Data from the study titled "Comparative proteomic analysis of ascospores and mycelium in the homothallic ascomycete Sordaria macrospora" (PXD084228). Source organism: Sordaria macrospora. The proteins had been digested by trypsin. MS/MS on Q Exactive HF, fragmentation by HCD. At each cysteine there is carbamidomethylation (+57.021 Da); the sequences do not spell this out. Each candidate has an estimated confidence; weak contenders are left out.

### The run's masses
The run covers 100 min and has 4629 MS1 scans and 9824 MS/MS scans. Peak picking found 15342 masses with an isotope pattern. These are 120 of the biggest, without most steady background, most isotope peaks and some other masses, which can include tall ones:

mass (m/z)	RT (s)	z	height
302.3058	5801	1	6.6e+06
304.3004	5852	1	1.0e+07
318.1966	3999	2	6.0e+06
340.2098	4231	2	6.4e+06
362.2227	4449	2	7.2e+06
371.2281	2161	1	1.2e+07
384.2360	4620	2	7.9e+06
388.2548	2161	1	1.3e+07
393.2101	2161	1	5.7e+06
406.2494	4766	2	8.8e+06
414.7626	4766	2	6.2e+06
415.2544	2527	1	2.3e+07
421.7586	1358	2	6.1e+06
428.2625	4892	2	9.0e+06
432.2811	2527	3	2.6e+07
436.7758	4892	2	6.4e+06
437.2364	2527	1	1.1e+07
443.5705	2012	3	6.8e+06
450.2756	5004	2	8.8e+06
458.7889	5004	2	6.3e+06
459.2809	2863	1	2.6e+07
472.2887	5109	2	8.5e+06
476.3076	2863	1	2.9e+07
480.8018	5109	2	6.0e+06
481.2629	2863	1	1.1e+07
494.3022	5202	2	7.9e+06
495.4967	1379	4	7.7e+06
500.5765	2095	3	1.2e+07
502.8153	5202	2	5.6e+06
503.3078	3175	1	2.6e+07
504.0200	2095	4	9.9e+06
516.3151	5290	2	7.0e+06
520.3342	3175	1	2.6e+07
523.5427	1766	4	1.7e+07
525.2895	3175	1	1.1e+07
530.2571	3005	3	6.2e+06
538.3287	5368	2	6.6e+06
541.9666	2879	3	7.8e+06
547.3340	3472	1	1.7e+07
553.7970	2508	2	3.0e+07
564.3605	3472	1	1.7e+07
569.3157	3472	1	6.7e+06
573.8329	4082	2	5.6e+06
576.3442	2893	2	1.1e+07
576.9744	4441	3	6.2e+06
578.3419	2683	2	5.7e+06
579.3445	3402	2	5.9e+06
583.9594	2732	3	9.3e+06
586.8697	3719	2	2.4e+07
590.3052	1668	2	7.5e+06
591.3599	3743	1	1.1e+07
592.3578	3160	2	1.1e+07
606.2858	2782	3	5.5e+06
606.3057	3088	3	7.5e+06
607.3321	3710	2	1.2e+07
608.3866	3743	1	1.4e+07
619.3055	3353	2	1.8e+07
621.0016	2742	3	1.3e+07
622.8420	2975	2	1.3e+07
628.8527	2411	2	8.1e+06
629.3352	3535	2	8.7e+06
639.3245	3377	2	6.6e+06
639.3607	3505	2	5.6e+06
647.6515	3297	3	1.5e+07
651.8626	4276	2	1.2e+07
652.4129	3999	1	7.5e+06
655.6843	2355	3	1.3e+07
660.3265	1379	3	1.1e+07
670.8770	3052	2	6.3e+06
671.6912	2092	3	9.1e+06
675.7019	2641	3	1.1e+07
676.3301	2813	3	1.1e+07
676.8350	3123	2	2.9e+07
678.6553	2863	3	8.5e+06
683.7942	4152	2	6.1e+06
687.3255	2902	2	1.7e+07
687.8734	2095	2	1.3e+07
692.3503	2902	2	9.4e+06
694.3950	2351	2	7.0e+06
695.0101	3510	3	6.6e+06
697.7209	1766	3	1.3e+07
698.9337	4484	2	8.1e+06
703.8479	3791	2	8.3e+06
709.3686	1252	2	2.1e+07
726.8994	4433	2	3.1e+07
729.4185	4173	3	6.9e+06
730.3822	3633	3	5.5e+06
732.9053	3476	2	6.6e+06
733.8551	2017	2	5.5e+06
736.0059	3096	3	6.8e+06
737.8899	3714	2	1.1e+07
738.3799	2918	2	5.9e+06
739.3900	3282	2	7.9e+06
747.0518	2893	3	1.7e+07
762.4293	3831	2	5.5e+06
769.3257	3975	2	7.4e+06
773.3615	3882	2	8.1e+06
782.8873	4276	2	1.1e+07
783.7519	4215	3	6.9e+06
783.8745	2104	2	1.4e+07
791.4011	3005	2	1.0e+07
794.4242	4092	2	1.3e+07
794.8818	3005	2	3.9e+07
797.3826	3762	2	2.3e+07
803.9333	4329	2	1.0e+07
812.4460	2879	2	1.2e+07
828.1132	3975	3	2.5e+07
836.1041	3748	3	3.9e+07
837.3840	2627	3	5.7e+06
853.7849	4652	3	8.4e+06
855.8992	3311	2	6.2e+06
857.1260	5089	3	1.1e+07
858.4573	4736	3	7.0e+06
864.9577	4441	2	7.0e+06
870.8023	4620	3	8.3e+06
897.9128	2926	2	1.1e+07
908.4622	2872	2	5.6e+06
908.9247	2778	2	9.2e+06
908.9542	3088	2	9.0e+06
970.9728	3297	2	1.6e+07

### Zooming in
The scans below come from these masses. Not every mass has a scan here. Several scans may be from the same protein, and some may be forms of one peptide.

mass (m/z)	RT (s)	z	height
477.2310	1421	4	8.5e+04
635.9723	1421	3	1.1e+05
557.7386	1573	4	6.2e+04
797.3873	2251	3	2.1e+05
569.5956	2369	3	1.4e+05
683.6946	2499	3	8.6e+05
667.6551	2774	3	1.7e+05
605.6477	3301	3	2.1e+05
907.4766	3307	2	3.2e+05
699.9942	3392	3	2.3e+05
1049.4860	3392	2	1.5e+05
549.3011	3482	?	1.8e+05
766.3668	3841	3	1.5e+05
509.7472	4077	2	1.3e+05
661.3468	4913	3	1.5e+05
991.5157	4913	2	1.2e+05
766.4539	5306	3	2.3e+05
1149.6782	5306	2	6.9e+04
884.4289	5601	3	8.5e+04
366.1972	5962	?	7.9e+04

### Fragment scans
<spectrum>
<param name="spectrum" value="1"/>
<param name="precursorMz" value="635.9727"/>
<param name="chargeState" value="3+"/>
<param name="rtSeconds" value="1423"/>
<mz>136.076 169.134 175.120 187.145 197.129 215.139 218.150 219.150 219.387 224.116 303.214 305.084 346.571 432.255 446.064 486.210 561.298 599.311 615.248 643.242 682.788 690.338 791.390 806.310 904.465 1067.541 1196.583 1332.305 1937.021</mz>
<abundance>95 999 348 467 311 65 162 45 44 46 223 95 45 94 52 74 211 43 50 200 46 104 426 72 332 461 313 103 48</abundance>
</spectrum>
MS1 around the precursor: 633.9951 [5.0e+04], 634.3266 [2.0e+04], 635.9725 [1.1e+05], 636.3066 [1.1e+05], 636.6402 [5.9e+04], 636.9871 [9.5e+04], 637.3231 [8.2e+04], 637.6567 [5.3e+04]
What it could be:
- PVFDNHEYLTEEEKR | 99%
Source protein: Mannosyl-oligosaccharide glucosidase (SMACR_02453, A0A8S8ZVH8)
Peak assignments: y1 175.120, y2 303.214, y3 432.255, y4 561.298, y5 690.338, y6 791.390, y7 904.465, y8 1067.541, y9 1196.583, b2 197.129, a2 169.134, internal-LT-CO 187.145, internal-LT 215.139, Y immonium 136.076

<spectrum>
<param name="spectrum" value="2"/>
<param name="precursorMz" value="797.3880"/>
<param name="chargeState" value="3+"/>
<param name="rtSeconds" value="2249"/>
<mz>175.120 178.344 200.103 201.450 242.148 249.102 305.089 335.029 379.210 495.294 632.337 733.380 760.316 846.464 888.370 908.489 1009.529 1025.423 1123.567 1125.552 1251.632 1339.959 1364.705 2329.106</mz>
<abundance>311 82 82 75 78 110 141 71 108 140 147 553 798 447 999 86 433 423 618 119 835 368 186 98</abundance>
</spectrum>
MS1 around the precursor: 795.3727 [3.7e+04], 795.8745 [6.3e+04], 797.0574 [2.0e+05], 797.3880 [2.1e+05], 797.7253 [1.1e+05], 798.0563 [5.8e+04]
What it could be:
- EREETDQHLQNYITSQLER via the M+1 peak | 99%
Source protein: Mannosyl-oligosaccharide glucosidase (SMACR_02453, A0A8S8ZVH8)
Peak assignments: y1 175.120, y5 632.337, y6 733.380, y7 846.464, y8 1009.529, y9 1123.567, y10 1251.632, y11 1364.705, b6 760.316, b7 888.370, b8 1025.423, internal-LQ 242.148, internal-QHL 379.210

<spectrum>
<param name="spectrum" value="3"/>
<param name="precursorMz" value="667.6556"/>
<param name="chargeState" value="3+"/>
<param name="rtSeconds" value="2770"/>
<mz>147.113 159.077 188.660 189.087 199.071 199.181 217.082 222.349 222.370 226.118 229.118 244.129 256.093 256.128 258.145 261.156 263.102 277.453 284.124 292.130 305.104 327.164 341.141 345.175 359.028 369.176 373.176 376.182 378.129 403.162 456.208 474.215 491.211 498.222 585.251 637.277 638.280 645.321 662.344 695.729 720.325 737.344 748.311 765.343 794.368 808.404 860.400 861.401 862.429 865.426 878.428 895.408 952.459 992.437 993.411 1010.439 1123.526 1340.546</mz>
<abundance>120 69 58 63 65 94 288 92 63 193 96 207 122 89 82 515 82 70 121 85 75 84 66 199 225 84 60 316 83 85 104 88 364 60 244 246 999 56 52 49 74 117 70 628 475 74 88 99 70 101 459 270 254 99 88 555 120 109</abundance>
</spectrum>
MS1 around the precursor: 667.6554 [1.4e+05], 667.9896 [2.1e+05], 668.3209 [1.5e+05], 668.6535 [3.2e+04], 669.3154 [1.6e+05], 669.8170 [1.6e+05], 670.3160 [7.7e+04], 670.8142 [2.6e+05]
What it could be:
- TDKEYQILDTGVFDDNK | 99%
Source protein: Mannosyl-oligosaccharide glucosidase (SMACR_02453, A0A8S8ZVH8)
Peak assignments: y1 147.113, y2 261.156, y3 376.182, y4 491.211, y5 638.280, y6 737.344, y6^2+ 369.176, y7 794.368, y8 895.408, y9 1010.439, y10 1123.526, b2 217.082, b3 345.175, b4 474.215, b5 637.277, b6 765.343, b7 878.428, y2-NH3 244.129, y6-NH3 720.325, y9-H2O 992.437, y9-NH3 993.411, b2-H2O 199.071, b3-H2O 327.164, b4-H2O 456.208, b6-NH3 748.311, b7-H2O 860.400, b7-NH3 861.401, a2 189.087, internal-TG 159.077, internal-LD 229.118, internal-KE 258.145, internal-FD 263.102, internal-YQ 292.130, internal-FDD 378.129

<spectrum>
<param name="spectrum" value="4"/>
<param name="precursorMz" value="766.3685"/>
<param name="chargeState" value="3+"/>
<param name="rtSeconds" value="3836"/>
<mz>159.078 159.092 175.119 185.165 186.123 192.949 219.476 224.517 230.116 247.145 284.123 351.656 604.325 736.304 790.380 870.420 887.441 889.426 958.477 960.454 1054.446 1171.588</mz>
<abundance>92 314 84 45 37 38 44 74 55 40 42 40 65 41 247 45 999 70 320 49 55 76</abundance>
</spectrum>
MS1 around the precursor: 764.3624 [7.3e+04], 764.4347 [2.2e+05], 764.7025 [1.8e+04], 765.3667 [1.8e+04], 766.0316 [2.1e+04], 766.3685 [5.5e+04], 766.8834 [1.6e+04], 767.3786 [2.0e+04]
What it could be:
- SAAWFTFNEAGGVAPGECAVVR via the M+1 peak | 85%
Source protein: Mannosyl-oligosaccharide glucosidase (SMACR_02453, A0A8S8ZVH8)
Peak assignments: y1 175.119, y5 604.325, y7 790.380, y8 887.441, y9 958.477, y12 1171.588, b2 159.078, b3 230.116, y8-NH3 870.420, internal-PGE 284.123, W immonium 159.092

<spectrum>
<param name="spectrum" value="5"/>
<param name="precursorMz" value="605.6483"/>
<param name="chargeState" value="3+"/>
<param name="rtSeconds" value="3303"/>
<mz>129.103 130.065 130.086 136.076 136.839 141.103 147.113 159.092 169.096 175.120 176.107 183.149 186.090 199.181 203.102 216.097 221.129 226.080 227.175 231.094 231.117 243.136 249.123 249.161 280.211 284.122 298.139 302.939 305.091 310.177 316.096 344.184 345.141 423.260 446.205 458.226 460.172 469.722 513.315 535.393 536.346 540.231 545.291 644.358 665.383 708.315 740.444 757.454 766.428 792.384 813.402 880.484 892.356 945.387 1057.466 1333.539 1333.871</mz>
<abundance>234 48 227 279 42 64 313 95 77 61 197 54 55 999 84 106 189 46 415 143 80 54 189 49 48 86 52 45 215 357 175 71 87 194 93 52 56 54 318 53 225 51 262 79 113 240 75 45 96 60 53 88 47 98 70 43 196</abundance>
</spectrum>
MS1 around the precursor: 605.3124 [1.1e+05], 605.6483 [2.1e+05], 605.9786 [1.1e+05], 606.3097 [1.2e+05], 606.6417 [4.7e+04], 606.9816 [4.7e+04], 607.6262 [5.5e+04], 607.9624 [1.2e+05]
What it could be:
- LIFTENDTNTELLYK via the M+1 peak | 98%
Source protein: Mannosyl-oligosaccharide glucosidase (SMACR_02453, A0A8S8ZVH8)
Peak assignments: y1 147.113, y2 310.177, y3 423.260, y4 536.346, y5 665.383, y6 766.428, y7 880.484, b2 227.175, y1-H2O 129.103, y1-NH3 130.086, a2 199.181, internal-TN 216.097, internal-FT-CO 221.129, internal-EL 243.136, internal-FT 249.123, internal-TEL 344.184, internal-TEN 345.141, internal-NTEL 458.226, Y immonium 136.076

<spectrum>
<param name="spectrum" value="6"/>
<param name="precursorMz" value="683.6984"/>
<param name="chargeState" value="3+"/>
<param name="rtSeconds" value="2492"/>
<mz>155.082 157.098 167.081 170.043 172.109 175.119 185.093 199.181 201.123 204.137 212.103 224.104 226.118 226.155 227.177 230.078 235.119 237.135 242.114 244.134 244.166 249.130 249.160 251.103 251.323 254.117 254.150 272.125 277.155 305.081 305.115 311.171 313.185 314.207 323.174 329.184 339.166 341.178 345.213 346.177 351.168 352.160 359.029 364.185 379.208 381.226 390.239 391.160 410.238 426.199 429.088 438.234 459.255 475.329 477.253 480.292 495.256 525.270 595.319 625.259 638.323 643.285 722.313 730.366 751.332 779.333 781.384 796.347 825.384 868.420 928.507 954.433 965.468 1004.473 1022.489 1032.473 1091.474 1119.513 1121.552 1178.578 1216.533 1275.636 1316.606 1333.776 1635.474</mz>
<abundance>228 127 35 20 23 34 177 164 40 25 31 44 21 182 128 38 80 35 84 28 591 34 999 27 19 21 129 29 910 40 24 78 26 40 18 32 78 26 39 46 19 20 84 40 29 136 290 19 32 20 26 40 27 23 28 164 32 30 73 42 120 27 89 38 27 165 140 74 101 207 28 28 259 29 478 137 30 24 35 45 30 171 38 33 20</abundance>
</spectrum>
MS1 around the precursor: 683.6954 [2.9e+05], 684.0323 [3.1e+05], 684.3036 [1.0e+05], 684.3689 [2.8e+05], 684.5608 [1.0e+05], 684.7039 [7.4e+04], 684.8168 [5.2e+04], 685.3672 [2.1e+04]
What it could be:
- YLLLSPSPGVGPSGEDVHPK | 99%
Source protein: Mannosyl-oligosaccharide glucosidase (SMACR_02453, A0A8S8ZVH8)
Peak assignments: y2 244.166, y3 381.226, y4 480.292, y5 595.319, y7 781.384, y8 868.420, y9 965.468, y10 1022.489, y11 1121.552, y12 1178.578, y13 1275.636, y13^2+ 638.323, y15^2+ 730.366, b2 277.155, b3 390.239, b9 928.507, y2-H2O 226.155, y8-NH3^2+ 426.199, y10-H2O 1004.473, a2 249.160, internal-PG 155.082, internal-GV 157.098, internal-SP-H2O 167.081, internal-SP 185.093, internal-LL-CO 199.181, internal-LS 201.123, internal-SPG-H2O 224.104, internal-LL 227.177, internal-HP 235.119, internal-VH 237.135, internal-SPG 242.114, internal-PGV 254.150, internal-SPS 272.125, internal-PGVG 311.171, internal-LLS 314.207, internal-PSPG 339.166, internal-DVH 352.160, internal-PSPGV 438.234, internal-PSPGVG 495.256

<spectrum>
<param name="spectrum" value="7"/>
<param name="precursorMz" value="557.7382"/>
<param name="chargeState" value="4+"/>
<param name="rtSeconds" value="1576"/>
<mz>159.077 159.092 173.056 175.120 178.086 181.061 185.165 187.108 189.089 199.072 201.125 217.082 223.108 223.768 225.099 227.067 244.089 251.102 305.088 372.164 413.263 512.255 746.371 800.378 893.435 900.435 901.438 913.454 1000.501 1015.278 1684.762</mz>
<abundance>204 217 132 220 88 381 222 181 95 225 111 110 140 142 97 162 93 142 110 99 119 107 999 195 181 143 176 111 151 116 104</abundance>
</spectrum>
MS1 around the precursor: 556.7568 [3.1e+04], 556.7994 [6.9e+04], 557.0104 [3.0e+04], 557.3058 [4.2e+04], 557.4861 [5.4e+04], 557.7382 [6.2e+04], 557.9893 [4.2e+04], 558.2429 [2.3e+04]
What it could be:
- EDYSADGDAWSHFPHEHAR via the M+1 peak | 60%
Source protein: Mannosyl-oligosaccharide glucosidase (SMACR_02453, A0A8S8ZVH8), if the peptide is right
Peak assignments: y1 175.120, y4 512.255, y6 746.371, y7 893.435, b2-H2O 227.067, a2 217.082, internal-SHF 372.164, W immonium 159.092

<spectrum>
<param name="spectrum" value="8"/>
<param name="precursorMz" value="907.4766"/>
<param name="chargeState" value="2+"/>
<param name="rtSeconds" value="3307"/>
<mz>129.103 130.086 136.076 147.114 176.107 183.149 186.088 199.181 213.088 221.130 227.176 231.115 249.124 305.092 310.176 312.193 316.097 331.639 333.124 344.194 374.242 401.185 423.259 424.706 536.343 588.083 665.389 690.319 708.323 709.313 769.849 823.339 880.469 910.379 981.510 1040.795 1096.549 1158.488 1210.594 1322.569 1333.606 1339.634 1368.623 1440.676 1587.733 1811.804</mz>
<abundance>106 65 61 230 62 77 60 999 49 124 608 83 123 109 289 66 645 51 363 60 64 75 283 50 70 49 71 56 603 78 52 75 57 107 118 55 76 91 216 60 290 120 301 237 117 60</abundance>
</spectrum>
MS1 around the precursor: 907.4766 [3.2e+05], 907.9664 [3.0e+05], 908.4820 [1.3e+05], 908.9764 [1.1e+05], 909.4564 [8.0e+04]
What it could be:
- LIFTENDTNTELLYK | 90%
Source protein: Mannosyl-oligosaccharide glucosidase (SMACR_02453, A0A8S8ZVH8)
Peak assignments: y1 147.114, y2 310.176, y3 423.259, y4 536.343, y5 665.389, y7 880.469, y8 981.510, y9 1096.549, y10 1210.594, y11 1339.634, y12 1440.676, y13 1587.733, b2 227.176, b3 374.242, y1-H2O 129.103, y1-NH3 130.086, a2 199.181, internal-FT-CO 221.130, internal-FT 249.124, Y immonium 136.076
Apparently also in the isolation window: QGM(+15.99)LPLTFSDPADYDK (2+, m/z 907.41): b2 186.088, b3 333.124, y6 708.323, y8 910.379, y10 1158.488, y12 1368.623

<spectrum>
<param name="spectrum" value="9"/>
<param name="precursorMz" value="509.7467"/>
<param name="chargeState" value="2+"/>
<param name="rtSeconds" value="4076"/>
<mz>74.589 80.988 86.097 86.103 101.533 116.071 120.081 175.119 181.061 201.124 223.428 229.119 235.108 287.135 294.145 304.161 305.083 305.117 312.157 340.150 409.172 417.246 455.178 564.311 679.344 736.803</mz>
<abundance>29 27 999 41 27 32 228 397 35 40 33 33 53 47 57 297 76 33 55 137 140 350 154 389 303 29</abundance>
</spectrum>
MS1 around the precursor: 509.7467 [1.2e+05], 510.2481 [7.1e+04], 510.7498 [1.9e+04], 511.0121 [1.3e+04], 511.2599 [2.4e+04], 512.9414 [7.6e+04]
What it could be:
- (-17.03)-QDLDFLER | 99%
Source protein: Mannosyl-oligosaccharide glucosidase (SMACR_02453, A0A8S8ZVH8)
Peak assignments: y1 175.119, y2 304.161, y3 417.246, y4 564.311, y5 679.344, b3 340.150, b4 455.178, y2-NH3 287.135, a3 312.157, internal-DL-CO 201.124, internal-DL 229.119, L/I immonium 86.097, F immonium 120.081

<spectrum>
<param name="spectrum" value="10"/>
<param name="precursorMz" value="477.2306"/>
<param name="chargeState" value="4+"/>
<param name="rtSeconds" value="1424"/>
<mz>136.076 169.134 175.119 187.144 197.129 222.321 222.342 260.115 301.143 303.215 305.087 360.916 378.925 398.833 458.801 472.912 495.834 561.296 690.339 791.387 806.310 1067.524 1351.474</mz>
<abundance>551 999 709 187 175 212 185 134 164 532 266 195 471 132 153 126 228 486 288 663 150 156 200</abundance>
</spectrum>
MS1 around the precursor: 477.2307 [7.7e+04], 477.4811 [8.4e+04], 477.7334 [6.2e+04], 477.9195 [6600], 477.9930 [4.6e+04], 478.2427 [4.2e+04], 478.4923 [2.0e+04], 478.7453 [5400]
Same neutral mass as scan 1, in a different charge state and at about the same time. Shared peaks include scan 1's b2, y1, y2, y4, y5, y6 and y8.
What it could be:
- PVFDNHEYLTEEEKR | 99%
Source protein: Mannosyl-oligosaccharide glucosidase (SMACR_02453, A0A8S8ZVH8)
Peak assignments: y1 175.119, y2 303.215, y4 561.296, y5 690.339, y6 791.387, y8 1067.524, b2 197.129, a2 169.134, Y immonium 136.076

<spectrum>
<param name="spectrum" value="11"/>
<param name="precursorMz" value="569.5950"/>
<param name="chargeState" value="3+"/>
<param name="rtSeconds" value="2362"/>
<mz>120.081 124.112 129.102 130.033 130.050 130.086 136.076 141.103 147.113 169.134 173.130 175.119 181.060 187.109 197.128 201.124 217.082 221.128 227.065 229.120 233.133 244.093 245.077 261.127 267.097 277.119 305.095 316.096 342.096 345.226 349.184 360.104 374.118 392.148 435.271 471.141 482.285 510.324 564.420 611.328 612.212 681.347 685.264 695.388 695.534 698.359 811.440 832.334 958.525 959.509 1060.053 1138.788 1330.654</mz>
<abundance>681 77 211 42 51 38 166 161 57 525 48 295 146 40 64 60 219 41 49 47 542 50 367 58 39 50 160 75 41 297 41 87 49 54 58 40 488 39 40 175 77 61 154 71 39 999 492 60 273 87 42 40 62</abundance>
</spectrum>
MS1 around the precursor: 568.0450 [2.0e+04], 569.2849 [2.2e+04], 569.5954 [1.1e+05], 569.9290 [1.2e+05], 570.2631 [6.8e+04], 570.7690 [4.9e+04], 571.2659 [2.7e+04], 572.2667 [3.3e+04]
What it could be:
- M(+15.99)LDEDEFLSEHGIR | 99%
Source protein: Mannosyl-oligosaccharide glucosidase (SMACR_02453, A0A8S8ZVH8)
Peak assignments: y1 175.119, y3 345.226, y4 482.285, y5 611.328, y6 698.359, y7 811.440, y8 958.525, b2 261.127, b2-CH4SO 197.128, b6-CH4SO 685.264, b7-CH4SO 832.334, a2 233.133, internal-LS-CO 173.130, internal-LS 201.124, internal-SE 217.082, internal-DE-H2O 227.065, internal-LD 229.120, internal-DE 245.077, internal-EF 277.119, internal-DED-H2O 342.096, internal-DED 360.104, internal-EDE 374.118, internal-DEF 392.148, F immonium 120.081

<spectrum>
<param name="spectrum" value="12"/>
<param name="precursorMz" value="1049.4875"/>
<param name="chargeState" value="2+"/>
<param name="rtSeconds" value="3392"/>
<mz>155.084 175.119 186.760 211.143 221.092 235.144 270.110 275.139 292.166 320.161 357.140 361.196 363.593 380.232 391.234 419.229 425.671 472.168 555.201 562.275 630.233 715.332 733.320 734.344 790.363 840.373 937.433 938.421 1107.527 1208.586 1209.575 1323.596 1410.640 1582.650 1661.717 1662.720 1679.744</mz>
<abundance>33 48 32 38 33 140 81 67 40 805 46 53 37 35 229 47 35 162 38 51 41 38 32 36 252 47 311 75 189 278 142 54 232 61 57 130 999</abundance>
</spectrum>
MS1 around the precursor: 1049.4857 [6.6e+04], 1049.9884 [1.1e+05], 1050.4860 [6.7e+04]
What it could be:
- VGYVPGDSDTGLFGGNSNWR | 99%
Source protein: Mannosyl-oligosaccharide glucosidase (SMACR_02453, A0A8S8ZVH8)
Peak assignments: y1 175.119, y2 361.196, y4 562.275, y7 790.363, y8 937.433, y10 1107.527, y11 1208.586, y12 1323.596, y13 1410.640, y16 1679.744, y16^2+ 840.373, b3 320.161, b4 419.229, y6-H2O 715.332, y16-H2O 1661.717, y16-NH3 1662.720, a3 292.166, a4 391.234, internal-GY 221.092, internal-PGD 270.110, internal-PGDS 357.140, internal-PGDSD 472.168

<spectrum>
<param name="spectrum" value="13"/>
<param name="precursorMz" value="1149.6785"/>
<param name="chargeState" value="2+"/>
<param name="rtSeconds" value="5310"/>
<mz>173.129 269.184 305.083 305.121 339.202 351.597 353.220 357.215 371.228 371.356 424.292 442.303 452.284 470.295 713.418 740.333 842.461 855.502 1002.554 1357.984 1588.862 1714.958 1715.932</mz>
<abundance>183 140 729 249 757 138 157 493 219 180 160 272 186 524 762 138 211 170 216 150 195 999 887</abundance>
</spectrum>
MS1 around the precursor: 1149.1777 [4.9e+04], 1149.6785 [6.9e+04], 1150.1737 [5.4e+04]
What it could be:
- SLVGLIPLYATLTLEPELINK via the M+1 peak | 90%
Source protein: Mannosyl-oligosaccharide glucosidase (SMACR_02453, A0A8S8ZVH8)
Peak assignments: y6 713.418, y7 842.461, y15 1714.958, b4 357.215, b5 470.295, b4-H2O 339.202, b5-H2O 452.284, a2 173.129, a5 442.303

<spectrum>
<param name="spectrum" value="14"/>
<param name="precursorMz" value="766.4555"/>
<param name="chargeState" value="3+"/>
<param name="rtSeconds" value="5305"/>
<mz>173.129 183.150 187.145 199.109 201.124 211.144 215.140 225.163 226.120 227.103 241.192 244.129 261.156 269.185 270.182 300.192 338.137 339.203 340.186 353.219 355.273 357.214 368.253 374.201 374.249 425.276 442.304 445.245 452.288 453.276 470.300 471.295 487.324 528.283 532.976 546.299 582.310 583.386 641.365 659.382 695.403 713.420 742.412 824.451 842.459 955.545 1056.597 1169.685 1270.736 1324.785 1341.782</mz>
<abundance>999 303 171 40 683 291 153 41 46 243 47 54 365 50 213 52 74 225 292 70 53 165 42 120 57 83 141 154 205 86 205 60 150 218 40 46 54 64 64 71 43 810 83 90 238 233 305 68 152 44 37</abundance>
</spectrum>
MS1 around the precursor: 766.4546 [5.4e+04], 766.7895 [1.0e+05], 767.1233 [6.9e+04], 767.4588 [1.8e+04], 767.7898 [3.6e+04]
What it could be:
- SLVGLIPLYATLTLEPELINK | 99%
Source protein: Mannosyl-oligosaccharide glucosidase (SMACR_02453, A0A8S8ZVH8)
Peak assignments: y2 261.156, y4 487.324, y6 713.420, y7 842.459, y8 955.545, y9 1056.597, y10 1169.685, y11 1270.736, y12 1341.782, b2 201.124, b3 300.192, b4 357.214, b5 470.300, b6 583.386, y2-NH3 244.129, y6-H2O 695.403, y7-H2O 824.451, b4-H2O 339.203, b5-H2O 452.288, b13-H2O 1324.785, a2 173.129, a5 442.304, internal-IP-CO 183.150, internal-TL-CO 187.145, internal-EP-CO 199.109, internal-IP 211.144, internal-TL 215.140, internal-EP 227.103, internal-LVG 270.182, internal-LEP 340.186, internal-PLYA 445.245, internal-PLYATL 659.382

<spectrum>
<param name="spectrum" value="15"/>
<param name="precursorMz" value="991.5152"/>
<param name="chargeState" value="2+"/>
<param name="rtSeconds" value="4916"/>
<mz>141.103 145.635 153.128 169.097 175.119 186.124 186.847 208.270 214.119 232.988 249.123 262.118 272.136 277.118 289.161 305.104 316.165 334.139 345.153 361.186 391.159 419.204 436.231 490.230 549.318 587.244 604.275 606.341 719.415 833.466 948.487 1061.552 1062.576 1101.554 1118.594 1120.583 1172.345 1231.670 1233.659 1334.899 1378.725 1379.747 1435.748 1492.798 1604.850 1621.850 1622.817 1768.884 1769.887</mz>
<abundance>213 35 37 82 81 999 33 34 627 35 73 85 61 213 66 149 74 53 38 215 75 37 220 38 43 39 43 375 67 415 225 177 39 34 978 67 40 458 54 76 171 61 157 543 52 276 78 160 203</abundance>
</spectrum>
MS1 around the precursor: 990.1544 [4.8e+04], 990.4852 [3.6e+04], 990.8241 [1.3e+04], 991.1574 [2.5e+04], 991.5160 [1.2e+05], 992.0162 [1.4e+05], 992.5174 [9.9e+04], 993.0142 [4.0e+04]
What it could be:
- NVFEGGFLGLDNIGLFNR | 99%
Source protein: Mannosyl-oligosaccharide glucosidase (SMACR_02453, A0A8S8ZVH8)
Peak assignments: y1 175.119, y2 289.161, y3 436.231, y4 549.318, y5 606.341, y6 719.415, y7 833.466, y8 948.487, y10 1118.594, y11 1231.670, y12 1378.725, y13 1435.748, y14 1492.798, y15 1621.850, y16 1768.884, b2 214.119, b3 361.186, b4 490.230, b6 604.275, y2-NH3 272.136, y3-NH3 419.204, y10-NH3 1101.554, b6-NH3 587.244, a2 186.124, internal-FE-CO 249.123, internal-FN 262.118, internal-FE 277.118, internal-FEG 334.139, internal-FEGG 391.159, y16 iso1 1769.887

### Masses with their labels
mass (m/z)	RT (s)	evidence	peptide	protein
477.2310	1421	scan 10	PVFDNHEYLTEEEKR	Mannosyl-oligosaccharide glucosidase (A0A8S8ZVH8)
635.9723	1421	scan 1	PVFDNHEYLTEEEKR	Mannosyl-oligosaccharide glucosidase (A0A8S8ZVH8)
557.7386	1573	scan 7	EDYSADGDAWSHFPHEHAR via the M+1 peak (uncertain)	Mannosyl-oligosaccharide glucosidase (A0A8S8ZVH8), if the peptide is right
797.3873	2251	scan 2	EREETDQHLQNYITSQLER via the M+1 peak	Mannosyl-oligosaccharide glucosidase (A0A8S8ZVH8)
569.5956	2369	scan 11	M(+15.99)LDEDEFLSEHGIR	Mannosyl-oligosaccharide glucosidase (A0A8S8ZVH8)
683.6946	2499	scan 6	YLLLSPSPGVGPSGEDVHPK	Mannosyl-oligosaccharide glucosidase (A0A8S8ZVH8)
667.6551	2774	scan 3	TDKEYQILDTGVFDDNK	Mannosyl-oligosaccharide glucosidase (A0A8S8ZVH8)
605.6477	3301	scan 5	LIFTENDTNTELLYK via the M+1 peak	Mannosyl-oligosaccharide glucosidase (A0A8S8ZVH8)
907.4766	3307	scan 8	LIFTENDTNTELLYK	Mannosyl-oligosaccharide glucosidase (A0A8S8ZVH8)
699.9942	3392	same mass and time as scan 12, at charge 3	VGYVPGDSDTGLFGGNSNWR	Mannosyl-oligosaccharide glucosidase (A0A8S8ZVH8)
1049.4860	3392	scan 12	VGYVPGDSDTGLFGGNSNWR	Mannosyl-oligosaccharide glucosidase (A0A8S8ZVH8)
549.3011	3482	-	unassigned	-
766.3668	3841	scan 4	SAAWFTFNEAGGVAPGECAVVR via the M+1 peak	Mannosyl-oligosaccharide glucosidase (A0A8S8ZVH8)
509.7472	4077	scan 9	(-17.03)-QDLDFLER	Mannosyl-oligosaccharide glucosidase (A0A8S8ZVH8)
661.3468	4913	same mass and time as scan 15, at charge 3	NVFEGGFLGLDNIGLFNR	Mannosyl-oligosaccharide glucosidase (A0A8S8ZVH8)
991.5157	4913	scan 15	NVFEGGFLGLDNIGLFNR	Mannosyl-oligosaccharide glucosidase (A0A8S8ZVH8)
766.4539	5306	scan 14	SLVGLIPLYATLTLEPELINK	Mannosyl-oligosaccharide glucosidase (A0A8S8ZVH8)
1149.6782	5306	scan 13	SLVGLIPLYATLTLEPELINK via the M+1 peak	Mannosyl-oligosaccharide glucosidase (A0A8S8ZVH8)
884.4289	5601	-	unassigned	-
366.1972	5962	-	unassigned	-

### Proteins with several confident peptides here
- Scans 1, 2, 3, 4, 5, 6, 8, 9, 10, 11, 12, 13, 14 and 15: 11 peptides of Mannosyl-oligosaccharide glucosidase (SMACR_02453, A0A8S8ZVH8). These scans cover residues 2-16, 156-172, 250-284, 317-338, 520-527, 549-566, 662-682, 734-747, 769-788 and 1002-1020 of its 1047 residues. Scan 7 may belong here too.